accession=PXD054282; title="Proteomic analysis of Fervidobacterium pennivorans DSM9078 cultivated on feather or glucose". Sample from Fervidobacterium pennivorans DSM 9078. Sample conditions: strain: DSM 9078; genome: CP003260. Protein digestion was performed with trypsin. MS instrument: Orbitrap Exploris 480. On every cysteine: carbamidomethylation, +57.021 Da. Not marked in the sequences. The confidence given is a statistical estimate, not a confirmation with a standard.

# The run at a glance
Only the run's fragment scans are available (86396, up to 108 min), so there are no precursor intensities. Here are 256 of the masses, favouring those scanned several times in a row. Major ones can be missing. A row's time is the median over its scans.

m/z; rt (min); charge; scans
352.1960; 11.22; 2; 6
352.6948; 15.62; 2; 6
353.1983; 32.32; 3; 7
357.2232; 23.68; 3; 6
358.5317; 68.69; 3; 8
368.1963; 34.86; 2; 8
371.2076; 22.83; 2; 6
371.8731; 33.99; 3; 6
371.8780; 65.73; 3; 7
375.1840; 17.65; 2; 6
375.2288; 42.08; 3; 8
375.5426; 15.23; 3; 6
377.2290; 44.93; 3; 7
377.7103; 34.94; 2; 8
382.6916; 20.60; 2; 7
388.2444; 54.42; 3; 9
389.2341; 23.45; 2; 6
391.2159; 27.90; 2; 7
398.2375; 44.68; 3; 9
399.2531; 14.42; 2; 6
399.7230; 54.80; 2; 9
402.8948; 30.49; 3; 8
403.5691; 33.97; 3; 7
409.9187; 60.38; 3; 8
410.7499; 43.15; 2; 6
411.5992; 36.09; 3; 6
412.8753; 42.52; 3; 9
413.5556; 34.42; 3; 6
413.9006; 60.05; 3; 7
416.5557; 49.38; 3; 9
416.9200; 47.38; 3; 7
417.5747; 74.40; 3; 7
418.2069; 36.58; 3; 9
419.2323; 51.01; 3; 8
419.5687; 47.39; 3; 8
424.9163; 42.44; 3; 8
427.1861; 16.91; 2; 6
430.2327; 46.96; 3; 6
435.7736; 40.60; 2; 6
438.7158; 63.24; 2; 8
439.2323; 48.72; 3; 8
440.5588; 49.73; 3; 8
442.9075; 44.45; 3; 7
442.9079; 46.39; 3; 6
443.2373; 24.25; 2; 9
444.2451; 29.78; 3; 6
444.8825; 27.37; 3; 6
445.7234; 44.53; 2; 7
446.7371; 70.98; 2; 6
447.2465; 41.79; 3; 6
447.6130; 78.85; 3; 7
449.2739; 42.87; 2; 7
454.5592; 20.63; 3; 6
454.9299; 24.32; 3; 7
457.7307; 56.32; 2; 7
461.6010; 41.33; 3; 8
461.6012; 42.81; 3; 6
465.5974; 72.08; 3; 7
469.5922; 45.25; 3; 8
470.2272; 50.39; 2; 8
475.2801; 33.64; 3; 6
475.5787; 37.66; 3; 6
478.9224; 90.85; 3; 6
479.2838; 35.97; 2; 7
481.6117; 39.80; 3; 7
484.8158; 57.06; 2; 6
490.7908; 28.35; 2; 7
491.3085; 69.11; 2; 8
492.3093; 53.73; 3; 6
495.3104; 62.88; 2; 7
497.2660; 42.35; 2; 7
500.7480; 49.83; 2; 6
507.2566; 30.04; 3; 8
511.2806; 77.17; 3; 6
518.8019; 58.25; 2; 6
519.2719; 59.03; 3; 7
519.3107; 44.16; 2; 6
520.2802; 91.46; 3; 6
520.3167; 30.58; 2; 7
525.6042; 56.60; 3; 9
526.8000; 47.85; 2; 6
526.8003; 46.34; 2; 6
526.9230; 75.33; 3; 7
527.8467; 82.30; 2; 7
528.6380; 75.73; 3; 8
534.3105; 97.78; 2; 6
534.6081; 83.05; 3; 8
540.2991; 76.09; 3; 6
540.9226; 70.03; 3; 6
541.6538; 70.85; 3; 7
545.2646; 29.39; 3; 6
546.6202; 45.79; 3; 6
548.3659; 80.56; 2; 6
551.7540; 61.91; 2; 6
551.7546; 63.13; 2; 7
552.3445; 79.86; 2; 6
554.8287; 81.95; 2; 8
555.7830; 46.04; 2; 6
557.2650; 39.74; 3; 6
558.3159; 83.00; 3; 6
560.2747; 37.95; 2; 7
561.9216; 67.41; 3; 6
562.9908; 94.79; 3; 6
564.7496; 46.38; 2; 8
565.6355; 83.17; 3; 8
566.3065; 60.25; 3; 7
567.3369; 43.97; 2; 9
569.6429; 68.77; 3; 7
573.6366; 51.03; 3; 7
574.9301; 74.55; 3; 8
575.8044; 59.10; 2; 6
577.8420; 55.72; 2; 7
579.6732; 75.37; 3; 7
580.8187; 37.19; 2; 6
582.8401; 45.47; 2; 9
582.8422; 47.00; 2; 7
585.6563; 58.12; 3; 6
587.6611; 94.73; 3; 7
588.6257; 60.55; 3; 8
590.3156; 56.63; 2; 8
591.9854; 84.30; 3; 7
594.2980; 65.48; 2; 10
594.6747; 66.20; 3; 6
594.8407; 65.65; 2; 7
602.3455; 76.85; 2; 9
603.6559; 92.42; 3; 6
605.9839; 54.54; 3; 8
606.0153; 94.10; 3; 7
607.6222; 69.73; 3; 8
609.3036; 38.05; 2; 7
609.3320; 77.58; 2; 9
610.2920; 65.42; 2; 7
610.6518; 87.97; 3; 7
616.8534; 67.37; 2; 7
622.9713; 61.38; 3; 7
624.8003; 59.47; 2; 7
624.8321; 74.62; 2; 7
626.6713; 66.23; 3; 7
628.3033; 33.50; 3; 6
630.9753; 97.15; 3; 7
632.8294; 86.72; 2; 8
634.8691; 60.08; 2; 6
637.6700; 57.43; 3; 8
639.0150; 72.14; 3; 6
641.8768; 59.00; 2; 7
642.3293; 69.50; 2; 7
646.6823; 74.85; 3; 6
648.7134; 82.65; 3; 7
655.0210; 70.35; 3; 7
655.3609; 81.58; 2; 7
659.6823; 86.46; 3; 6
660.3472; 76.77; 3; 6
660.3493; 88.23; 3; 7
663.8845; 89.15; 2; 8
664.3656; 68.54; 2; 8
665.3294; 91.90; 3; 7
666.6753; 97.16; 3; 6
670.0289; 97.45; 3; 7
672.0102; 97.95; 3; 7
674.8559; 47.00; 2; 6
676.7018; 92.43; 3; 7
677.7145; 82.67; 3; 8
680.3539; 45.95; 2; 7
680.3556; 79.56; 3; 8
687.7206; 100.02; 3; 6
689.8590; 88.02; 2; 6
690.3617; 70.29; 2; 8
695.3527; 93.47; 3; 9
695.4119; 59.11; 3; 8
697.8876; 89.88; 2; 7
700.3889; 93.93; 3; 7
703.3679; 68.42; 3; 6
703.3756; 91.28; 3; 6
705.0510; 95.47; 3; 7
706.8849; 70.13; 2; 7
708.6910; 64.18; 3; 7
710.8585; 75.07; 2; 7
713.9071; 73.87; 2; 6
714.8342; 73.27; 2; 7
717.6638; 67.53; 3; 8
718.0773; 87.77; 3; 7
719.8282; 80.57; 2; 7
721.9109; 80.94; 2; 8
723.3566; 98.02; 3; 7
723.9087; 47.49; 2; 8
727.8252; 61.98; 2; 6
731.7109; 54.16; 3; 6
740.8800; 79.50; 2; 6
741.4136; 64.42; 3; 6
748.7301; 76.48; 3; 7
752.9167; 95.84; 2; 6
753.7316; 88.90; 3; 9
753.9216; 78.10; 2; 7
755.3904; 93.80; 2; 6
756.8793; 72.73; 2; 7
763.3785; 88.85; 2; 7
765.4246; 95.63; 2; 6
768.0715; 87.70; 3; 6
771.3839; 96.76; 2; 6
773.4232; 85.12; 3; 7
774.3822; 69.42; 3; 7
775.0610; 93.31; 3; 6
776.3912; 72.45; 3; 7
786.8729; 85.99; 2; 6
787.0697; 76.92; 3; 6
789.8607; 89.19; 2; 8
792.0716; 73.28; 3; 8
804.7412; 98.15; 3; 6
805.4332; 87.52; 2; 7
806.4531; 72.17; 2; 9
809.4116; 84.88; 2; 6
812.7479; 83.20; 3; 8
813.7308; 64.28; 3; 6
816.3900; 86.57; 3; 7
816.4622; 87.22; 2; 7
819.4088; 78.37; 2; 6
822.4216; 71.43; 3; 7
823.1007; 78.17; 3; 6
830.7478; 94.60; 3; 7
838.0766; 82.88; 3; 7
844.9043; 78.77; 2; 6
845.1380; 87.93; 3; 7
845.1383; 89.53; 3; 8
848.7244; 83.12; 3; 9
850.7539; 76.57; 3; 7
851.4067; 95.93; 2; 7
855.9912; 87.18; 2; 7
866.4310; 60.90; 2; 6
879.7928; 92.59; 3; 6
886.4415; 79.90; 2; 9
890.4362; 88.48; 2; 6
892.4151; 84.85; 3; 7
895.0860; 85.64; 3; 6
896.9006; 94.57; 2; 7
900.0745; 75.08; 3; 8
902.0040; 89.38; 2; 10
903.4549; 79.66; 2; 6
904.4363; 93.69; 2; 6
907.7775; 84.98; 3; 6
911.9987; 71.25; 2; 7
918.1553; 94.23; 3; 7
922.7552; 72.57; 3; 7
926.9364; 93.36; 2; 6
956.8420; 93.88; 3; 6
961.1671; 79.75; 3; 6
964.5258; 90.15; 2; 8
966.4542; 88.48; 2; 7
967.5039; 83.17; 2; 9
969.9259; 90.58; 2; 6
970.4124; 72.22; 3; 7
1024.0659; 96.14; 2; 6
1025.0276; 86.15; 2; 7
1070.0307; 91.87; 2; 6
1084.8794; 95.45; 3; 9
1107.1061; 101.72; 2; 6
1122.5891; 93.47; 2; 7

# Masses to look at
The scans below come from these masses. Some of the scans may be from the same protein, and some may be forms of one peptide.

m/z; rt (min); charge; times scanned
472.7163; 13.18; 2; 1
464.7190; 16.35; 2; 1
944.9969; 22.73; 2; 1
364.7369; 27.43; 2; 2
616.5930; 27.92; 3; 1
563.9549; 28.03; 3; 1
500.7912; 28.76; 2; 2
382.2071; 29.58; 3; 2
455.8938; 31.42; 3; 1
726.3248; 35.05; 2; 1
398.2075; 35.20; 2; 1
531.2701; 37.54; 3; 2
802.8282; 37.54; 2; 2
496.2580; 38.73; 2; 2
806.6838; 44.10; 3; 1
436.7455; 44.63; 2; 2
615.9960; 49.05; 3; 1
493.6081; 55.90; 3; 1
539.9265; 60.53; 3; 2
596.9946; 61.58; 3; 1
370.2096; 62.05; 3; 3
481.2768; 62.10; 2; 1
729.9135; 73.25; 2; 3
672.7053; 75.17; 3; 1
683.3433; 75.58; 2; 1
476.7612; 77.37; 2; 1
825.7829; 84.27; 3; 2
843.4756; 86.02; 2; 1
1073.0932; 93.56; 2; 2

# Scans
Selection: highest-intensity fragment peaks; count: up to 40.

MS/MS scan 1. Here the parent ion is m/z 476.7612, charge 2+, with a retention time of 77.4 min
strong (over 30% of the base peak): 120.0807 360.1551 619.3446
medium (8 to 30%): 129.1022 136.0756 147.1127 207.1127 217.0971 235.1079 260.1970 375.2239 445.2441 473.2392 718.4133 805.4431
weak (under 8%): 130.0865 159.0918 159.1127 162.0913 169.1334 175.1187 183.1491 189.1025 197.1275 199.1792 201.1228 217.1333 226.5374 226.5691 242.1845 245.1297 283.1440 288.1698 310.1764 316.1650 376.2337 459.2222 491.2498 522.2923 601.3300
Matched peaks: 147.11 (y1 +K), 260.20 (y2 +L), 375.22 (y3 +D), 522.29 (y4 +F), 619.34 (y5 +P), 310.18 (y5(2+)), 718.41 (y6 +V), 805.44 (y7 +S), 235.11 (b2 +FS), 129.10 (y1-H2O), 130.09 (y1-NH3), 242.18 (y2-H2O), 601.33 (y5-H2O), 217.10 (b2-H2O), 316.17 (b3-H2O), 207.11 (a2), 169.13 (int. VP-CO), 197.13 (int. VP), 217.13 (int. PF-CO), 245.13 (int. PF), 360.16 (int. PFD), 459.22 (int. VPFD), 473.24 (int. PFDL), 120.08 (imm F)
Hits:
- FSVPFDLK (secure)
From: Iron only hydrogenase large subunit (Ferpe_0857, H9UBS8)

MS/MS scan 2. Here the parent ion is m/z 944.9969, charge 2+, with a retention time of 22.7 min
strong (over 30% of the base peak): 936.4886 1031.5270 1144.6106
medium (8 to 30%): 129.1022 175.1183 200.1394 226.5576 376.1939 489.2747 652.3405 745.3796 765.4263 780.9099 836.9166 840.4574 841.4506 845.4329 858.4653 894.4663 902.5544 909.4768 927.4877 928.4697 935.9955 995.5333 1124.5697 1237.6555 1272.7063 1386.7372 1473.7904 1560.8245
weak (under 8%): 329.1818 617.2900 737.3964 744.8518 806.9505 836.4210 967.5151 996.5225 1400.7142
Matched peaks: 175.12 (y1 +R), 376.19 (y3 +NS), 489.27 (y4 +I), 652.34 (y5 +Y), 765.43 (y6 +L), 894.47 (y7 +E), 1031.53 (y8 +H), 1144.61 (y9 +I), 1272.71 (y10 +K), 1386.74 (y11 +N), 1473.79 (y12 +S), 737.40 (y12(2+)), 1560.82 (y13 +S), 780.91 (y13(2+)), 845.43 (y14(2+) +E), 909.48 (y15(2+) +K), 200.14 (b2 +AK), 329.18 (b3 +E), 617.29 (b6 +SSN), 745.38 (b7 +K), 858.47 (b8 +I), 995.53 (b9 +H), 1124.57 (b10 +E), 1237.66 (b11 +L), 1400.71 (b12 +Y), 836.42 (y14-H2O(2+)), 836.92 (y14-NH3(2+)), 840.46 (b8-H2O), 841.45 (b8-NH3), 936.00 (parent-H2O(2+)), 936.49 (parent-NH3(2+))
Hits:
- AKESSNKIHELYINSR (secure)
From: Iron only hydrogenase large subunit (Ferpe_0857, H9UBS8)

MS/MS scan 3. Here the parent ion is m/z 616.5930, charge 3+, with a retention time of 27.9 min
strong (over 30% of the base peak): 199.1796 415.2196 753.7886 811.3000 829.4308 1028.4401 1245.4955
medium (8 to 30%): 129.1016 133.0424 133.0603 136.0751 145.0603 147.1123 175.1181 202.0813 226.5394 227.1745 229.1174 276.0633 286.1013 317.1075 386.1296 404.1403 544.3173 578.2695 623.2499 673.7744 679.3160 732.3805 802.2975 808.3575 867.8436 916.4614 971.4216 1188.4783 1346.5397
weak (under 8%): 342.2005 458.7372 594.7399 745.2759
Matched peaks: 147.11 (y1 +K), 578.27 (y4 +CRD), 679.32 (y5 +T), 808.36 (y6 +E), 971.42 (y7 +Y), 1028.44 (y8 +G), 1188.48 (y9 +C), 594.74 (y9(2+)), 1245.50 (y10 +G), 623.25 (y10(2+)), 1346.54 (y11 +T), 673.77 (y11(2+)), 753.79 (y12(2+) +C), 811.30 (y13(2+) +D), 867.84 (y14(2+) +L), 227.17 (b2 +IL), 342.20 (b3 +D), 129.10 (y1-H2O), 745.28 (y12-NH3(2+)), 802.30 (y13-H2O(2+)), 199.18 (a2), 229.12 (int. LD), 276.06 (int. DC), 133.04 (imm C(cam)), 136.08 (imm Y)
Hits:
- ILDCTGCGYETCRDK (secure)
From: Iron only hydrogenase large subunit (Ferpe_0857, H9UBS8)

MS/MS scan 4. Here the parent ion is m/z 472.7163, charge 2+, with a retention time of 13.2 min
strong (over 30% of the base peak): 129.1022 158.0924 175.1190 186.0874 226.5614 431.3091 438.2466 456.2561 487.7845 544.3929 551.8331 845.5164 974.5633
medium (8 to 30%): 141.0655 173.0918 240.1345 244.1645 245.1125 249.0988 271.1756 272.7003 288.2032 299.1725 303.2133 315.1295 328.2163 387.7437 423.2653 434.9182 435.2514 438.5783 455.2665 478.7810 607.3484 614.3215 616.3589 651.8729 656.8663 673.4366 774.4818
Matched peaks: 175.12 (y1 +R), 288.20 (y2 +L), 158.09 (y1-NH3), 271.18 (y2-NH3), 614.32 (y5-CH4SO), 249.10 (b2-H2O)
Hits:
- EHM[Oxidation]NELR (probable)
From: Iron only hydrogenase large subunit (Ferpe_0857, H9UBS8)

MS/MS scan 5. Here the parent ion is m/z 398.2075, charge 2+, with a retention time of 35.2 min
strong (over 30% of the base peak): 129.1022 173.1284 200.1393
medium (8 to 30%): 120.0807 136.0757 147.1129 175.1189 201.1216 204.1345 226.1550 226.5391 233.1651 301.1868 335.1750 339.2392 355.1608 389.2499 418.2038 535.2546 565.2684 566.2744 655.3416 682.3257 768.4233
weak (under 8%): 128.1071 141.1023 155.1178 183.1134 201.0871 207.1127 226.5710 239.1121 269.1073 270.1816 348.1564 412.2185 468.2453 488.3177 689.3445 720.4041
Matched peaks: 147.11 (y1 +K), 204.13 (y2 +G), 335.18 (y3 +M), 535.25 (y5 +AE), 682.33 (y6 +F), 129.10 (y1-H2O), 233.17 (a2), 120.08 (imm F)
Hits:
- IFAEMGK (secure)
From: Iron only hydrogenase large subunit (Ferpe_0857, H9UBS8)

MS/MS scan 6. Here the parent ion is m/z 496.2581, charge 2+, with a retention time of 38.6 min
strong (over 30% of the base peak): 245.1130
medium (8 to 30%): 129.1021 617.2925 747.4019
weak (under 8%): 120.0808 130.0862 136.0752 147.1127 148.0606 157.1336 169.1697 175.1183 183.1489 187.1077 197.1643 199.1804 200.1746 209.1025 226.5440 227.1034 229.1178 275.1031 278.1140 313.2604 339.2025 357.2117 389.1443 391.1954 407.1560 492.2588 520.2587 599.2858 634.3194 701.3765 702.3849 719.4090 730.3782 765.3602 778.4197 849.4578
Matched peaks: 148.06 (y1 +E), 245.11 (y2 +P), 357.21 (b3 +KVE), 634.32 (b5 +YN), 747.40 (b6 +I), 227.10 (y2-H2O), 339.20 (b3-H2O), 617.29 (b5-NH3), 730.38 (b6-NH3), 200.17 (a2), 719.41 (a6), 229.12 (int. VE), 278.11 (int. YN), 389.14 (int. EYN-H2O), 391.20 (int. YNI), 407.16 (int. EYN), 136.08 (imm Y)
Hits:
- KVEYNIPE (probable)
From: Iron only hydrogenase large subunit (Ferpe_0857, H9UBS8)

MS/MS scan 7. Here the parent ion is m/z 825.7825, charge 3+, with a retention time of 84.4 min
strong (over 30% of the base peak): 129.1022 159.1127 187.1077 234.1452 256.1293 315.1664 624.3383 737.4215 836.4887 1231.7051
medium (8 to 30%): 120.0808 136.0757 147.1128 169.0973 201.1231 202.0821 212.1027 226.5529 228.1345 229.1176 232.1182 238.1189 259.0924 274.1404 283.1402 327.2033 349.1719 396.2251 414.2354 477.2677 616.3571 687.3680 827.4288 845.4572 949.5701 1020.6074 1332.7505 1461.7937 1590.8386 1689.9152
Matched peaks: 147.11 (y1 +K), 234.15 (y2 +S), 349.17 (y3 +D), 477.27 (y4 +K), 624.34 (y5 +F), 737.42 (y6 +I), 836.49 (y7 +V), 949.57 (y8 +I), 1020.61 (y9 +A), 1231.71 (y11 +PN), 616.36 (y11(2+)), 1332.75 (y12 +T), 1461.79 (y13 +E), 1590.84 (y14 +E), 1689.92 (y15 +V), 845.46 (y15(2+)), 187.11 (b2 +VS), 274.14 (b3 +S), 687.37 (b7), 129.10 (y1-H2O), 169.10 (b2-H2O), 256.13 (b3-H2O), 159.11 (a2), 201.12 (int. VE-CO), 202.08 (int. SN), 212.10 (int. PN), 228.13 (int. NL), 229.12 (int. VE), 259.09 (int. EE), 283.14 (int. PNA), 315.17 (int. SNL), 327.20 (int. NLV), 396.23 (int. PNAI), 414.24 (int. VSNL), 120.08 (imm F)
Hits:
- VSSVSNLVVEETPNAIVIFKDSK (secure)
From: Iron only hydrogenase large subunit (Ferpe_0857, H9UBS8)

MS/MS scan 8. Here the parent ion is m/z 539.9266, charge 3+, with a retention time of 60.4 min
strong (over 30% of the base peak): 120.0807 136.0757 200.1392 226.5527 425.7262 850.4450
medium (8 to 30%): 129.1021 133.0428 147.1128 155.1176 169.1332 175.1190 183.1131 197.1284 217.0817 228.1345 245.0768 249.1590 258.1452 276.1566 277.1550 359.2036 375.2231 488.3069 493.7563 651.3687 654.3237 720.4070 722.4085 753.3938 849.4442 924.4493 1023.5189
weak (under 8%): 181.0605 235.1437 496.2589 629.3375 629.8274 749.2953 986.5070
Matched peaks: 147.11 (y1 +K), 276.16 (y2 +E), 375.22 (y3 +V), 488.31 (y4 +L), 651.37 (y5 +Y), 722.41 (y6 +A), 749.30 (b6), 129.10 (y1-H2O), 258.15 (y2-H2O), 120.08 (imm F), 133.04 (imm C(cam)), 136.08 (imm Y)
Hits:
- AEKEMCFAYLVEK (secure)
From: Iron only hydrogenase large subunit (Ferpe_0857, H9UBS8)
Another precursor seems to contribute: NLPVGTWYK (2+, m/z 539.29): 228.13 (b2), 496.26 (y3), 654.32 (y5), 753.39 (y6), 850.45 (y7)

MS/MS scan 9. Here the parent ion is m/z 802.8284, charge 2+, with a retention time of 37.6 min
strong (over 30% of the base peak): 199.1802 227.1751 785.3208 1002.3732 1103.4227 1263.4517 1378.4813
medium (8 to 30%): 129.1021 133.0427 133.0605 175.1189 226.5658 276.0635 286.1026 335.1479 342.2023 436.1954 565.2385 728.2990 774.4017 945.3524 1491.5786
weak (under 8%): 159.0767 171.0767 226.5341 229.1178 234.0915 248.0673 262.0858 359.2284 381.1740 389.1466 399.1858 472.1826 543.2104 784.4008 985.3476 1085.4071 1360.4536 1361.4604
Against scan 3, the neutral mass is about 243.11 Da lighter. Recurring here: that scan's b2 and b3. Moved by the same mass: that scan's y4 to 335.15 (y2 here), y5 to 436.20 (y3 here), y6 to 565.24 (y4 here), y7 to 728.30 (y5 here), y8 to 785.32 (y6 here).
Matched peaks: 175.12 (y1 +R), 335.15 (y2 +C), 436.20 (y3 +T), 565.24 (y4 +E), 728.30 (y5 +Y), 785.32 (y6 +G), 945.35 (y7 +C), 1002.37 (y8 +G), 1103.42 (y9 +T), 1263.45 (y10 +C), 1378.48 (y11 +D), 1491.58 (y12 +L), 227.18 (b2 +IL), 342.20 (b3 +D), 985.35 (y8-NH3), 1085.41 (y9-H2O), 543.21 (y9-H2O(2+)), 1360.45 (y11-H2O), 1361.46 (y11-NH3), 199.18 (a2), 159.08 (int. TG), 229.12 (int. LD), 234.09 (int. CT-CO), 248.07 (int. DC-CO), 262.09 (int. CT), 276.06 (int. DC), 389.15 (int. LDC), 133.04 (imm C(cam))
Hits:
- ILDCTGCGYETCR (secure)
From: Iron only hydrogenase large subunit (Ferpe_0857, H9UBS8)

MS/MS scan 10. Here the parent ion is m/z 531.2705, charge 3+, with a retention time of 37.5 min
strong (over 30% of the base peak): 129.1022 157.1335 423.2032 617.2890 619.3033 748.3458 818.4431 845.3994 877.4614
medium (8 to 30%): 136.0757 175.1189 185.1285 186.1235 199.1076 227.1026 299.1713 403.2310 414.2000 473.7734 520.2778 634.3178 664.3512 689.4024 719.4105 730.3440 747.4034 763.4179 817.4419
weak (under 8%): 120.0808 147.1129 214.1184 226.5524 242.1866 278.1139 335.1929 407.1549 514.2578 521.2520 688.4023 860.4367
Against scan 6, the neutral mass is about 600.29 Da heavier. Shared peaks include scan 6's b5 and b6. Moved by the same mass: that scan's y1 to 748.35 (y6 here), y2 to 845.40 (y7 here).
Matched peaks: 175.12 (y1 +R), 403.23 (y3 +VE), 619.30 (y5 +SE), 748.35 (y6 +E), 845.40 (y7 +P), 423.20 (y7(2+)), 520.28 (b4), 634.32 (b5 +N), 747.40 (b6 +I), 514.26 (y4-H2O), 414.20 (y7-H2O(2+)), 617.29 (b5-NH3), 719.41 (a6), 199.11 (int. PE-CO), 227.10 (int. PE), 278.11 (int. YN), 407.15 (int. EYN), 136.08 (imm Y)
Hits:
- KVEYNIPESEVER (secure)
From: Iron only hydrogenase large subunit (Ferpe_0857, H9UBS8)

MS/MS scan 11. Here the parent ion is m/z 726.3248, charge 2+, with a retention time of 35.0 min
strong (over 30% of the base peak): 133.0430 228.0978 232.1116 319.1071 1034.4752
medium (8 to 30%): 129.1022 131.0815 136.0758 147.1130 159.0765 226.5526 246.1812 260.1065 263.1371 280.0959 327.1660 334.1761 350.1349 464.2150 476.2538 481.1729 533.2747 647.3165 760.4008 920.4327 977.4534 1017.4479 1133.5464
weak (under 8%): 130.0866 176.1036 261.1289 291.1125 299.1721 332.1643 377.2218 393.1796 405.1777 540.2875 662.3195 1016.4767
Matched peaks: 147.11 (y1 +K), 476.25 (y4 +PTM), 533.27 (y5 +G), 647.32 (y6 +N), 760.40 (y7 +I), 920.43 (y8 +C), 977.45 (y9 +G), 1034.48 (y10 +G), 1133.55 (y11 +V), 159.08 (b2 +SA), 319.11 (b3 +C), 129.10 (y1-H2O), 130.09 (y1-NH3), 261.13 (y2-NH3), 1017.45 (y10-NH3), 131.08 (a2), 291.11 (a3), 232.11 (int. CV-CO), 260.11 (int. CV), 133.04 (imm C(cam))
Hits:
- SACVGGCINGPTMK (secure)
From: Iron only hydrogenase large subunit (Ferpe_0857, H9UBS8)

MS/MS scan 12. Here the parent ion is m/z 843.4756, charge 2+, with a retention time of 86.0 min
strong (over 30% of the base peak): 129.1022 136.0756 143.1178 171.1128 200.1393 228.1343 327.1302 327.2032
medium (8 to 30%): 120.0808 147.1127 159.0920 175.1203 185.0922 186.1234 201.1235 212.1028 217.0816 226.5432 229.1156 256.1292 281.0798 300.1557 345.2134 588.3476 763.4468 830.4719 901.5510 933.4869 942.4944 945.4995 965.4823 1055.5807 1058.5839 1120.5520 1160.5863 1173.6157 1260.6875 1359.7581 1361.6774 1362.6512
Matched peaks: 147.11 (y1 +K), 901.55 (y8), 1260.69 (y11 +EET), 1359.76 (y12 +V), 228.13 (b2 +NL), 327.20 (b3 +V), 129.10 (y1-H2O), 200.14 (a2), 120.08 (imm F)
Hits:
- NLVVEETPNAIVIFK (favoured)
From: Iron only hydrogenase large subunit (Ferpe_0857, H9UBS8), if the peptide is right

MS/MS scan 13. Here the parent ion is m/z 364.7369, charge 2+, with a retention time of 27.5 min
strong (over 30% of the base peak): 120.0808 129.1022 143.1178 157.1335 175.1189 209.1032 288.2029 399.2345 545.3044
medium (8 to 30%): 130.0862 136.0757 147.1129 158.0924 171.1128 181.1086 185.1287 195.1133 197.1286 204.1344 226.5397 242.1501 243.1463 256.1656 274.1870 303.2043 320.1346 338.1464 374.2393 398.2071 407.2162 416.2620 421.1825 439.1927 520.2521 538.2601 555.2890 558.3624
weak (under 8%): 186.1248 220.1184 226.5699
Matched peaks: 147.11 (y1 +K), 204.13 (y2 +G), 303.20 (y3 +V), 374.24 (y4 +A), 558.36 (y6 +AI), 171.11 (b2 +AV), 242.15 (b3 +A), 129.10 (y1-H2O), 130.09 (y1-NH3), 186.12 (y2-H2O), 143.12 (a2), 256.17 (int. AIA)
Hits:
- AVAIAVGK (probable)
From: Iron only hydrogenase large subunit (Ferpe_0857, H9UBS8)

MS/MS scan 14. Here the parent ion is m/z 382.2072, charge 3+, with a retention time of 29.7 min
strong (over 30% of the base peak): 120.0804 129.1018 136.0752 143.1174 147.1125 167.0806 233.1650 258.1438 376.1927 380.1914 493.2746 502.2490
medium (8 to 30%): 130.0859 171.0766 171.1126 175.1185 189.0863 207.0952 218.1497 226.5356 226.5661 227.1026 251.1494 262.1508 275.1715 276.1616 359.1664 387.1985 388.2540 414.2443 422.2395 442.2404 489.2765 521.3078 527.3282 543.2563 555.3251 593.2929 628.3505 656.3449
Relative to scan 2, the neutral mass is about 744.38 Da lighter. Shared peaks include that scan's y1, y3 and y4. Shifted by that mass: scan 2's b9 to 251.15 (b2 here), b10 to 380.19 (b3 here), b11 to 493.27 (b4 here), b12 to 656.34 (b5 here).
Matched peaks: 175.12 (y1 +R), 262.15 (y2 +S), 376.19 (y3 +N), 489.28 (y4 +I), 251.15 (b2 +IH), 380.19 (b3 +E), 493.27 (b4 +L), 656.34 (b5 +Y), 442.24 (b7(2+) +IN), 359.17 (y3-NH3), 543.26 (int. HELY), 136.08 (imm Y)
Hits:
- IHELYINSR (secure)
From: Iron only hydrogenase large subunit (Ferpe_0857, H9UBS8)

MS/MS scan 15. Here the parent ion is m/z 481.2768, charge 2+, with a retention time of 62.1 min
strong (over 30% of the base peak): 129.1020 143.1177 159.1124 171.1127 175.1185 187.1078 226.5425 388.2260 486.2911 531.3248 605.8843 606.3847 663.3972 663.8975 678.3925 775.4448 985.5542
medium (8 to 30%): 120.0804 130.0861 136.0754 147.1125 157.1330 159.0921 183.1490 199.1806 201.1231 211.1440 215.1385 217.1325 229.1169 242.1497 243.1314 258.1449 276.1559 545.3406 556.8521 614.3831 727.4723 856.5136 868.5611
Matched peaks: 175.12 (y1 +R), 531.32 (y4 +DLK), 678.39 (y5 +F), 775.44 (y6 +P), 388.23 (y6(2+)), 187.11 (b2 +SV), 159.11 (a2), 120.08 (imm F)
Hits:
- SVPFDLKR (probable)
From: Iron only hydrogenase large subunit (Ferpe_0857, H9UBS8)

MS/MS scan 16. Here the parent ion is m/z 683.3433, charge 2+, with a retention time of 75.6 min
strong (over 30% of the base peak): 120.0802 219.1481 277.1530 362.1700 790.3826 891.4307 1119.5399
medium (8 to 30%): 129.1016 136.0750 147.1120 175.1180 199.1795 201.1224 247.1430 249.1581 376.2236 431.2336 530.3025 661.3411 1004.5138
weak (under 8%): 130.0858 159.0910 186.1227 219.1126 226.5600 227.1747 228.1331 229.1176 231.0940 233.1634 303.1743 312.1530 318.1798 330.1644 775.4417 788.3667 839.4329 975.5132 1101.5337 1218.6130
Matched peaks: 175.12 (y1 +R), 303.17 (y2 +Q), 431.23 (y3 +Q), 530.30 (y4 +V), 661.34 (y5 +M), 790.38 (y6 +E), 891.43 (y7 +T), 1004.51 (y8 +L), 1119.54 (y9 +D), 1218.61 (y10 +V), 247.14 (b2 +FV), 362.17 (b3 +D), 1101.53 (y9-H2O), 219.15 (a2), 201.12 (int. DL-CO), 228.13 (int. VQ), 229.12 (int. DL), 231.09 (int. TE), 312.15 (int. DLT-H2O), 330.16 (int. DLT), 120.08 (imm F)
Hits:
- FVDLTEMVQQR (secure)
From: Iron only hydrogenase large subunit (Ferpe_0857, H9UBS8)

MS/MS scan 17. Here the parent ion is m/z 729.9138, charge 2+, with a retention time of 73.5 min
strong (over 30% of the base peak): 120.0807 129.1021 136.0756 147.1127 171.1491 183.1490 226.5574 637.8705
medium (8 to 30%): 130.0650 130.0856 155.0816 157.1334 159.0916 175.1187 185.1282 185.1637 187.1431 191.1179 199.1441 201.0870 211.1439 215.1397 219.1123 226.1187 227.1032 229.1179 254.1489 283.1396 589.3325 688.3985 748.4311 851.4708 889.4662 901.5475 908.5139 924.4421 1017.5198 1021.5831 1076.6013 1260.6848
Matched peaks: 147.11 (y1 +K), 901.55 (y8), 1260.68 (y11 +EET), 199.14 (b2 +VV), 129.10 (y1-H2O), 130.09 (y1-NH3), 171.15 (a2), 283.14 (int. PNA), 120.08 (imm F)
Hits:
- VVEETPNAIVIFK (uncertain)
From: Iron only hydrogenase large subunit (Ferpe_0857, H9UBS8), if the peptide is right

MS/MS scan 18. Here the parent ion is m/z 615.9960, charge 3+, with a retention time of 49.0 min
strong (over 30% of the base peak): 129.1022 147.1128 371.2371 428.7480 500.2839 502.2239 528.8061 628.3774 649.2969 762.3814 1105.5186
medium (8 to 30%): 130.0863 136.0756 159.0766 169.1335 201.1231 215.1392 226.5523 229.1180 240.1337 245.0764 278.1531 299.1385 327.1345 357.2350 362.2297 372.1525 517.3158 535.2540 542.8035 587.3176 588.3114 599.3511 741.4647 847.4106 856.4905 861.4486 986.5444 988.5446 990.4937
Matched peaks: 147.11 (y1 +K), 278.15 (y2 +M), 535.25 (y4 +EQ), 649.30 (y5 +N), 762.38 (y6 +L), 861.45 (y7 +V), 990.49 (y8 +E), 1105.52 (y9 +D), 371.24 (b3 +RTI), 500.28 (b4 +E), 628.38 (b5 +K), 741.46 (b6 +I), 856.49 (b7 +D), 428.75 (b7(2+)), 542.80 (b9(2+) +EV), 599.35 (b10(2+) +L), 129.10 (y1-H2O), 130.09 (y1-NH3), 362.23 (b6-H2O(2+)), 201.12 (int. ID-CO), 215.14 (int. TI), 229.12 (int. ID), 245.08 (int. DE), 372.15 (int. NEQ)
Hits:
- RTIEKIDEVLNEQMK (secure)
From: Iron only hydrogenase large subunit (Ferpe_0857, H9UBS8)

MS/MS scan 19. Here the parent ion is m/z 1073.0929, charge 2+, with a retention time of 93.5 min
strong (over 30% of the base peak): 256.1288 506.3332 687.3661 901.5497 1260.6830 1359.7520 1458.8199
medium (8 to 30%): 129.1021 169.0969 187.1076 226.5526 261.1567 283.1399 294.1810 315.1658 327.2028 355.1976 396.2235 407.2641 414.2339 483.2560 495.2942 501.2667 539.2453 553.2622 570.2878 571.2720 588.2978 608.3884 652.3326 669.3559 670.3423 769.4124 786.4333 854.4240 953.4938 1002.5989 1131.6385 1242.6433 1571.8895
Against scan 7, the neutral mass is about 330.15 Da lighter. The peaks in common include scan 7's b2 and b7. Moved by the same mass: scan 7's y5 to 294.18 (y2 here), y6 to 407.26 (y3 here), y7 to 506.33 (y4 here), y11 to 901.55 (y8 here), y12 to 1002.60 (y9 here).
Matched peaks: 294.18 (y2 +FK), 407.26 (y3 +I), 506.33 (y4 +V), 901.55 (y8), 1002.60 (y9 +T), 1131.64 (y10 +E), 1260.68 (y11 +E), 1359.75 (y12 +V), 1458.82 (y13 +V), 1571.89 (y14 +L), 187.11 (b2 +VS), 687.37 (b7), 786.43 (b8 +V), 129.10 (y1-H2O), 169.10 (b2-H2O), 256.13 (b3-H2O), 355.20 (b4-H2O), 669.36 (b7-H2O), 670.34 (b7-NH3), 769.41 (b8-NH3), 283.14 (int. PNA), 315.17 (int. SNL), 327.20 (int. NLV), 396.22 (int. PNAI), 414.23 (int. VSNL), 495.29 (int. PNAIV)
Hits:
- VSSVSNLVVEETPNAIVIFK (secure)
From: Iron only hydrogenase large subunit (Ferpe_0857, H9UBS8)

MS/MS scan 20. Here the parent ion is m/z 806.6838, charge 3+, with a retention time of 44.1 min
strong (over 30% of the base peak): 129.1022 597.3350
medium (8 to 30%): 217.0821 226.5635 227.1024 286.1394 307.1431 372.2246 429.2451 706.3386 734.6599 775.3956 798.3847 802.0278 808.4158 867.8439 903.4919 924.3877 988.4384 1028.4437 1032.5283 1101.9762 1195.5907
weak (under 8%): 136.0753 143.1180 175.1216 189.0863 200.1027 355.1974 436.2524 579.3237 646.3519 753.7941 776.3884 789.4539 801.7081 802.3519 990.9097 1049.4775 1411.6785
Relative to scan 3, this peptide measures about 570.27 Da heavier. Shared peaks include that scan's y8, y12(2+) and y14(2+).
Matched peaks: 1028.44 (y8), 753.79 (y12(2+)), 867.84 (y14(2+) +LD), 924.39 (y15(2+) +I), 988.44 (y16(2+) +K), 734.66 (y18(3+) +PE), 217.08 (b2 +TD), 286.14 (b5(2+) +PEK), 129.10 (y1-H2O), 189.09 (a2), 136.08 (imm Y)
Hits:
- TDPEKILDCTGCGYETCRDK (probable)
From: Iron only hydrogenase large subunit (Ferpe_0857, H9UBS8)

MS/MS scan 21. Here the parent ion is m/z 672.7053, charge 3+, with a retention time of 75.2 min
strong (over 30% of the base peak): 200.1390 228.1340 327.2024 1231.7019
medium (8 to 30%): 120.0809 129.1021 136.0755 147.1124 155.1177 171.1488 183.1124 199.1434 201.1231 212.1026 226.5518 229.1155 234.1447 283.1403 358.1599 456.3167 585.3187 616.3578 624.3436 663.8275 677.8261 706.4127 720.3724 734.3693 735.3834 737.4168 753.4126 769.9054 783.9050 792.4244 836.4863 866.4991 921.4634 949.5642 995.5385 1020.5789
Against scan 7, the neutral mass is about 459.23 Da lighter. Shared peaks include that scan's y1, y2, y6, y7, y8, y11 and y11(2+). Moved by the same mass: that scan's b7 to 228.13 (b2 here).
Matched peaks: 147.11 (y1 +K), 234.14 (y2 +S), 737.42 (y6), 836.49 (y7 +V), 949.56 (y8 +I), 1231.70 (y11 +PNA), 616.36 (y11(2+)), 228.13 (b2 +NL), 327.20 (b3 +V), 129.10 (y1-H2O), 200.14 (a2), 171.15 (int. VV-CO), 199.14 (int. VV), 212.10 (int. PN), 283.14 (int. PNA), 358.16 (int. VEE), 120.08 (imm F)
Hits:
- NLVVEETPNAIVIFKDSK (secure)
From: Iron only hydrogenase large subunit (Ferpe_0857, H9UBS8)

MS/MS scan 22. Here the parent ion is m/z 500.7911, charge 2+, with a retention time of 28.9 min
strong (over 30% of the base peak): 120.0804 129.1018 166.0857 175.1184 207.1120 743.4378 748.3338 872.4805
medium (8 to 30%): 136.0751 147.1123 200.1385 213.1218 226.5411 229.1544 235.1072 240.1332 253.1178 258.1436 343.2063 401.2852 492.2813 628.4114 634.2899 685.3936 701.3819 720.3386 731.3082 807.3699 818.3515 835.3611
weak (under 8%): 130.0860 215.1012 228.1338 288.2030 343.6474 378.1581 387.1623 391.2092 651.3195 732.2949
Matched peaks: 175.12 (y1 +R), 288.20 (y2 +L), 401.29 (y3 +L), 628.41 (y5 +NI), 743.44 (y6 +D), 872.48 (y7 +E), 258.14 (b2 +KE), 240.13 (b2-H2O), 235.11 (b4-H2O(2+)), 492.28 (parent-NH3(2+))
Hits:
- KEDNILLR (secure)
From: Iron only hydrogenase large subunit (Ferpe_0857, H9UBS8)

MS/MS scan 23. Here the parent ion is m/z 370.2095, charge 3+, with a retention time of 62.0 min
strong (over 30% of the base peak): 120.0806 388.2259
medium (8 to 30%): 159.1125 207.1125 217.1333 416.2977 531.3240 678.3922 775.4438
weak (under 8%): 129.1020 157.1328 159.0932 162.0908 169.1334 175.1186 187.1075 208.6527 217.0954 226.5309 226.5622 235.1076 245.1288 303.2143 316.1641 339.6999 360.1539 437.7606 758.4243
Compared with scan 15, this peptide measures about 147.07 Da heavier. Recurring here: scan 15's y1, y4, y5, y6 and y6(2+).
Matched peaks: 175.12 (y1 +R), 303.21 (y2 +K), 416.30 (y3 +L), 208.65 (y3(2+)), 531.32 (y4 +D), 678.39 (y5 +F), 339.70 (y5(2+)), 775.44 (y6 +P), 388.23 (y6(2+)), 437.76 (y7(2+) +V), 235.11 (b2 +FS), 758.42 (y6-NH3), 217.10 (b2-H2O), 316.16 (b3-H2O), 207.11 (a2), 159.11 (int. SV-CO), 187.11 (int. SV), 217.13 (int. PF-CO), 245.13 (int. PF), 360.15 (int. PFD), 120.08 (imm F)
Hits:
- FSVPFDLKR (secure)
From: Iron only hydrogenase large subunit (Ferpe_0857, H9UBS8)

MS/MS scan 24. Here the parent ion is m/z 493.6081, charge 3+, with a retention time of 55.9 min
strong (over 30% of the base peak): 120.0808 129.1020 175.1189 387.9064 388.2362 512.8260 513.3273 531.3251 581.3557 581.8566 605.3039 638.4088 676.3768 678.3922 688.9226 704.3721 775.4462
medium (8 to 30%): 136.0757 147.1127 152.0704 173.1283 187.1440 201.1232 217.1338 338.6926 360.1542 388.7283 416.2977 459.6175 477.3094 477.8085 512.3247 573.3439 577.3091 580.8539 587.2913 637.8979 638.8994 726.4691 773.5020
Against scan 23, the neutral mass is about 370.20 Da heavier. Recurring here: scan 23's y1, y3, y4, y5 and y6. Moved by the same mass: that scan's b2 to 605.30 (b5 here).
Matched peaks: 175.12 (y1 +R), 416.30 (y3 +LK), 531.33 (y4 +D), 678.39 (y5 +F), 775.45 (y6 +P), 605.30 (b5), 704.37 (b6 +V), 587.29 (b5-H2O), 577.31 (a5), 676.38 (a6), 360.15 (int. PFD), 120.08 (imm F)
Hits:
- VDRFSVPFDLKR (secure)
From: Iron only hydrogenase large subunit (Ferpe_0857, H9UBS8)

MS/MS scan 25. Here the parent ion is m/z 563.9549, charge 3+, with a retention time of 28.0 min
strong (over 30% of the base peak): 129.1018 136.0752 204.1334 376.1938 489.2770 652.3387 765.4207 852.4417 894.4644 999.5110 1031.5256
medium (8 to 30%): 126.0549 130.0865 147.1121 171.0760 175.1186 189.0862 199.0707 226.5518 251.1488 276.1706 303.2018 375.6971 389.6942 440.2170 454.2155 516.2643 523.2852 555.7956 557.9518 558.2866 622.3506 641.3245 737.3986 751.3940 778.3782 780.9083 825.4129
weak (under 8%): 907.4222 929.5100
Against scan 2, this peptide measures about 199.14 Da lighter. Shared peaks include that scan's y3, y4, y5, y6, y7, y8, y12(2+) and y13(2+).
Matched peaks: 175.12 (y1 +R), 376.19 (y3 +NS), 489.28 (y4 +I), 652.34 (y5 +Y), 765.42 (y6 +L), 894.46 (y7 +E), 1031.53 (y8 +H), 516.26 (y8(2+)), 737.40 (y12(2+)), 780.91 (y13(2+) +S), 199.07 (b2-H2O), 641.32 (b6-H2O), 778.38 (b7-H2O), 389.69 (b7-H2O(2+)), 907.42 (b8-H2O), 454.22 (b8-H2O(2+)), 189.09 (a2), 557.95 (parent-H2O(3+)), 558.29 (parent-NH3(3+)), 251.15 (int. IH), 136.08 (imm Y)
Hits:
- ESSNKIHELYINSR (secure)
From: Iron only hydrogenase large subunit (Ferpe_0857, H9UBS8)

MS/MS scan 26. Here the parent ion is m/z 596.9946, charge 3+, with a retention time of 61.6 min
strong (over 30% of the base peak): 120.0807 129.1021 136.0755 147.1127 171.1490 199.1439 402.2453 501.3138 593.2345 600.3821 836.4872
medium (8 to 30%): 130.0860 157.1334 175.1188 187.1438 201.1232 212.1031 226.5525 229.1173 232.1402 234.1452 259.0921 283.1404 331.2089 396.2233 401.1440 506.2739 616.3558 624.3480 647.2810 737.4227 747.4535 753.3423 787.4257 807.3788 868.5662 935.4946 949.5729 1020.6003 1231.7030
Against scan 21, the neutral mass is about 227.13 Da lighter. The peaks in common include that scan's y1, y2, y6, y7, y8, y11 and y11(2+).
Matched peaks: 147.11 (y1 +K), 234.15 (y2 +S), 737.42 (y6), 836.49 (y7 +V), 949.57 (y8 +I), 1020.60 (y9 +A), 1231.70 (y11 +PN), 616.36 (y11(2+)), 199.14 (b2 +VV), 129.10 (y1-H2O), 130.09 (y1-NH3), 171.15 (a2), 283.14 (int. PNA), 396.22 (int. PNAI), 120.08 (imm F)
Hits:
- VVEETPNAIVIFKDSK (secure)
From: Iron only hydrogenase large subunit (Ferpe_0857, H9UBS8)

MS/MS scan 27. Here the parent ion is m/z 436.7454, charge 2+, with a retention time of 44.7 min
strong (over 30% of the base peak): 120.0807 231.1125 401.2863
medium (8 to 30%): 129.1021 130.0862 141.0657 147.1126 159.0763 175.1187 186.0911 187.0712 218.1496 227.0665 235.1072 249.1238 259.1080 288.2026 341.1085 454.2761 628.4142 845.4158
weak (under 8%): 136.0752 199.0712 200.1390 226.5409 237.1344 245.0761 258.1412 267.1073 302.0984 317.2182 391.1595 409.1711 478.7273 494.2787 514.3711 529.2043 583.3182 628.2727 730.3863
Against scan 22, the neutral mass is about 128.09 Da lighter. Recurring here: scan 22's y1, y2, y3 and y5.
Matched peaks: 175.12 (y1 +R), 288.20 (y2 +L), 401.29 (y3 +L), 514.37 (y4 +I), 628.41 (y5 +N), 245.08 (b2 +ED), 227.07 (b2-H2O), 341.11 (b3-H2O)
Hits:
- EDNILLR (secure)
From: Iron only hydrogenase large subunit (Ferpe_0857, H9UBS8)
Another precursor seems to contribute: EFGEDFEHVAK (3+, m/z 436.53): 147.11 (y1), 218.15 (y2), 317.22 (y3), 454.28 (y4), 583.32 (y5), 730.39 (y6), 845.42 (y7)

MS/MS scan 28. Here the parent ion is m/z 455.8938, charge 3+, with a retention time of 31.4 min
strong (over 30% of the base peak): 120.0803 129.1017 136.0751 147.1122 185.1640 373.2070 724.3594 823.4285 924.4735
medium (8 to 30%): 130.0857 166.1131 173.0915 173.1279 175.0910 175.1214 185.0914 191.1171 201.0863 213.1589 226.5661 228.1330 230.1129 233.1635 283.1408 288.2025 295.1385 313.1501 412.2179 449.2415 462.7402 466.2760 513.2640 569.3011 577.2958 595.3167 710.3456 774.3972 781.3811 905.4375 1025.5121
Compared with scan 5, the neutral mass is about 570.26 Da heavier. Shared peaks include that scan's y1. Shifted by that mass: scan 5's y2 to 774.40 (y7 here), y3 to 905.44 (y8 here).
Matched peaks: 147.11 (y1 +K), 373.21 (y3 +PE), 774.40 (y7), 905.44 (y8 +M), 129.10 (y1-H2O), 130.09 (y1-NH3), 233.16 (a2), 120.08 (imm F)
Hits:
- IFAEMGKTDPEK (probable)
From: Iron only hydrogenase large subunit (Ferpe_0857, H9UBS8)
Another precursor seems to contribute: VIGATTVEEYRK (3+, m/z 455.92): 213.16 (b2), 466.28 (y3), 595.32 (y4), 724.36 (y5), 823.43 (y6), 924.47 (y7)

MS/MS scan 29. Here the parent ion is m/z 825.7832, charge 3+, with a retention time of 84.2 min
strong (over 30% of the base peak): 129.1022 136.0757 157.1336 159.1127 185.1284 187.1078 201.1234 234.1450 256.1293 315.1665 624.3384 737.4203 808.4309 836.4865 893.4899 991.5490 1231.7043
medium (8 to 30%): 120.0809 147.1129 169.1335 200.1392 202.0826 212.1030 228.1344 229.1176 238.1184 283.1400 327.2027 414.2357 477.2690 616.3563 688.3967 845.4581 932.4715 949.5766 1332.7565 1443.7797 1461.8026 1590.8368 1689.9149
The same precursor as scan 7 and at about the same time. Recurring here: scan 7's y8, y11, y11(2+), y12, y13, y14, y15 and y15(2+).
Matched peaks: 147.11 (y1 +K), 234.15 (y2 +S), 477.27 (y4 +KD), 624.34 (y5 +F), 737.42 (y6 +I), 836.49 (y7 +V), 949.58 (y8 +I), 1231.70 (y11 +PNA), 616.36 (y11(2+)), 1332.76 (y12 +T), 1461.80 (y13 +E), 1590.84 (y14 +E), 1689.91 (y15 +V), 845.46 (y15(2+)), 187.11 (b2 +VS), 129.10 (y1-H2O), 1443.78 (y13-H2O), 256.13 (b3-H2O), 159.11 (a2), 157.13 (int. AI-CO), 185.13 (int. AI), 200.14 (int. NL-CO), 201.12 (int. VE-CO), 202.08 (int. SN), 212.10 (int. PN), 228.13 (int. NL), 229.12 (int. VE), 283.14 (int. PNA), 315.17 (int. SNL), 327.20 (int. NLV), 414.24 (int. VSNL), 120.08 (imm F)
Hits:
- VSSVSNLVVEETPNAIVIFKDSK (secure)
From: Iron only hydrogenase large subunit (Ferpe_0857, H9UBS8)

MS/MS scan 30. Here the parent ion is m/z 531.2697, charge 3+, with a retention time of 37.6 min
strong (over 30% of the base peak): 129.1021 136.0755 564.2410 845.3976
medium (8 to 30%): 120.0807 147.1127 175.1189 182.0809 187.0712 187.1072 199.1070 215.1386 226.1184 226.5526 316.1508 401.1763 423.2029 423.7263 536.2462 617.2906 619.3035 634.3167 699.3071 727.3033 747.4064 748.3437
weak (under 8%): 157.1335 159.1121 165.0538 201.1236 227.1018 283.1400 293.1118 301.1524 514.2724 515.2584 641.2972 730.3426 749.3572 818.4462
The same precursor as scan 10 and at about the same time. The peaks in common include that scan's b5, b6, y1, y5, y6, y7 and y7(2+).
Matched peaks: 175.12 (y1 +R), 619.30 (y5), 748.34 (y6 +E), 845.40 (y7 +P), 423.20 (y7(2+)), 634.32 (b5), 747.41 (b6 +I), 301.15 (y5-H2O(2+)), 730.34 (y6-H2O), 617.29 (b5-NH3), 199.11 (int. PE-CO), 227.10 (int. PE), 293.11 (int. EY), 316.15 (int. SEV), 136.08 (imm Y)
Hits:
- KVEYNIPESEVER (probable)
From: Iron only hydrogenase large subunit (Ferpe_0857, H9UBS8)

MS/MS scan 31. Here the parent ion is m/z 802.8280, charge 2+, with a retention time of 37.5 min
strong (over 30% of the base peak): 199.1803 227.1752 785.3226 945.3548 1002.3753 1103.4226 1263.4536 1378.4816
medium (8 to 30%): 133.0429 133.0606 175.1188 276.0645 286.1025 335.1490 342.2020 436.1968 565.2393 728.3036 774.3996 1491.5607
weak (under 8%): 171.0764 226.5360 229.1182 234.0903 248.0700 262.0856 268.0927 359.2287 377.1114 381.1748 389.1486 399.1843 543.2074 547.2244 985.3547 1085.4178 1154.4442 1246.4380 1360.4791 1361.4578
Same precursor as scan 9 and at about the same time. The peaks in common include that scan's y5, y6, y7, y8, y9, y10, y11 and y12.
Matched peaks: 175.12 (y1 +R), 335.15 (y2 +C), 436.20 (y3 +T), 565.24 (y4 +E), 728.30 (y5 +Y), 785.32 (y6 +G), 945.35 (y7 +C), 1002.38 (y8 +G), 1103.42 (y9 +T), 1263.45 (y10 +C), 1378.48 (y11 +D), 1491.56 (y12 +L), 227.18 (b2 +IL), 342.20 (b3 +D), 547.22 (y4-H2O), 985.35 (y8-NH3), 1085.42 (y9-H2O), 543.21 (y9-H2O(2+)), 1246.44 (y10-NH3), 1360.48 (y11-H2O), 1361.46 (y11-NH3), 199.18 (a2), 229.12 (int. LD), 234.09 (int. CT-CO), 248.07 (int. DC-CO), 262.09 (int. CT), 276.06 (int. DC), 377.11 (int. DCT), 389.15 (int. LDC), 133.04 (imm C(cam))
Hits:
- ILDCTGCGYETCR (secure)
From: Iron only hydrogenase large subunit (Ferpe_0857, H9UBS8)

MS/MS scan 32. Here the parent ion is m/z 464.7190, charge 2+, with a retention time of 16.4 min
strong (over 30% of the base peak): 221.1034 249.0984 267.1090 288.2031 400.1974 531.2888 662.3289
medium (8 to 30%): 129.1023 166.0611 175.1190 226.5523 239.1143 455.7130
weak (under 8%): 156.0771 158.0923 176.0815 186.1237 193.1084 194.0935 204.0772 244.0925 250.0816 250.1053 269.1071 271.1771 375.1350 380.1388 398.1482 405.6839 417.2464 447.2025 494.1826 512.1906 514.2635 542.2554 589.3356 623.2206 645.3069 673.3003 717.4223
Matched peaks: 175.12 (y1 +R), 288.20 (y2 +L), 417.25 (y3 +E), 531.29 (y4 +N), 662.33 (y5 +M), 400.20 (y6(2+) +H), 267.11 (b2 +EH), 398.15 (b3 +M), 512.19 (b4 +N), 158.09 (y1-NH3), 271.18 (y2-NH3), 514.26 (y4-NH3), 645.31 (y5-NH3), 249.10 (b2-H2O), 380.14 (b3-H2O), 494.18 (b4-H2O), 623.22 (b5-H2O), 239.11 (a2), 455.71 (parent-H2O(2+)), 244.09 (int. NE), 269.11 (int. HM), 375.14 (int. MNE)
Hits:
- EHMNELR (secure)
From: Iron only hydrogenase large subunit (Ferpe_0857, H9UBS8)

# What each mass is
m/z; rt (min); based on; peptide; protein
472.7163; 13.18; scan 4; EHM[Oxidation]NELR; Iron only hydrogenase large subunit (H9UBS8)
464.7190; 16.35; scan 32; EHMNELR; Iron only hydrogenase large subunit (H9UBS8)
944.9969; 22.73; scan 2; AKESSNKIHELYINSR; Iron only hydrogenase large subunit (H9UBS8)
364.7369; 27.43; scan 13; AVAIAVGK; Iron only hydrogenase large subunit (H9UBS8)
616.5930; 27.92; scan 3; ILDCTGCGYETCRDK; Iron only hydrogenase large subunit (H9UBS8)
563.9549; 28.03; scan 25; ESSNKIHELYINSR; Iron only hydrogenase large subunit (H9UBS8)
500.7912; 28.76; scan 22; KEDNILLR; Iron only hydrogenase large subunit (H9UBS8)
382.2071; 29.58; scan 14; IHELYINSR; Iron only hydrogenase large subunit (H9UBS8)
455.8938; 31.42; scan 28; IFAEMGKTDPEK; Iron only hydrogenase large subunit (H9UBS8)
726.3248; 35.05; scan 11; SACVGGCINGPTMK; Iron only hydrogenase large subunit (H9UBS8)
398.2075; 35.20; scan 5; IFAEMGK; Iron only hydrogenase large subunit (H9UBS8)
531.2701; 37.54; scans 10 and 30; KVEYNIPESEVER; Iron only hydrogenase large subunit (H9UBS8)
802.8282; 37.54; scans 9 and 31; ILDCTGCGYETCR; Iron only hydrogenase large subunit (H9UBS8)
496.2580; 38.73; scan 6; KVEYNIPE; Iron only hydrogenase large subunit (H9UBS8)
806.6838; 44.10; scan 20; TDPEKILDCTGCGYETCRDK; Iron only hydrogenase large subunit (H9UBS8)
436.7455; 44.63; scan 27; EDNILLR; Iron only hydrogenase large subunit (H9UBS8)
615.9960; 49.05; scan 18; RTIEKIDEVLNEQMK; Iron only hydrogenase large subunit (H9UBS8)
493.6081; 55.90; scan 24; VDRFSVPFDLKR; Iron only hydrogenase large subunit (H9UBS8)
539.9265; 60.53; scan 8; AEKEMCFAYLVEK; Iron only hydrogenase large subunit (H9UBS8)
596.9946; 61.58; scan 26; VVEETPNAIVIFKDSK; Iron only hydrogenase large subunit (H9UBS8)
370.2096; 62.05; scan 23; FSVPFDLKR; Iron only hydrogenase large subunit (H9UBS8)
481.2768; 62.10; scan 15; SVPFDLKR; Iron only hydrogenase large subunit (H9UBS8)
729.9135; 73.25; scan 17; VVEETPNAIVIFK (uncertain); Iron only hydrogenase large subunit (H9UBS8), if the peptide is right
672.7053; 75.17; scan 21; NLVVEETPNAIVIFKDSK; Iron only hydrogenase large subunit (H9UBS8)
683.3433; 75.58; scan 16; FVDLTEMVQQR; Iron only hydrogenase large subunit (H9UBS8)
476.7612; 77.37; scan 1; FSVPFDLK; Iron only hydrogenase large subunit (H9UBS8)
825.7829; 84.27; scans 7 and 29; VSSVSNLVVEETPNAIVIFKDSK; Iron only hydrogenase large subunit (H9UBS8)
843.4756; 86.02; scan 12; NLVVEETPNAIVIFK (uncertain); Iron only hydrogenase large subunit (H9UBS8), if the peptide is right
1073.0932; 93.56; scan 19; VSSVSNLVVEETPNAIVIFK; Iron only hydrogenase large subunit (H9UBS8)

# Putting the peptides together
- Scans 1, 2, 3, 4, 5, 6, 7, 8, 9, 10, 11, 13, 14, 15, 16, 18, 19, 20, 21, 22, 23, 24, 25, 26, 27, 28, 29, 30, 31 and 32: 26 peptides of Iron only hydrogenase large subunit (Ferpe_0857, H9UBS8). These scans cover residues 304-325, 344-355, 361-444, 471-486, 507-524 and 526-540 of its 574 residues. Scans 12 and 17 may belong here too.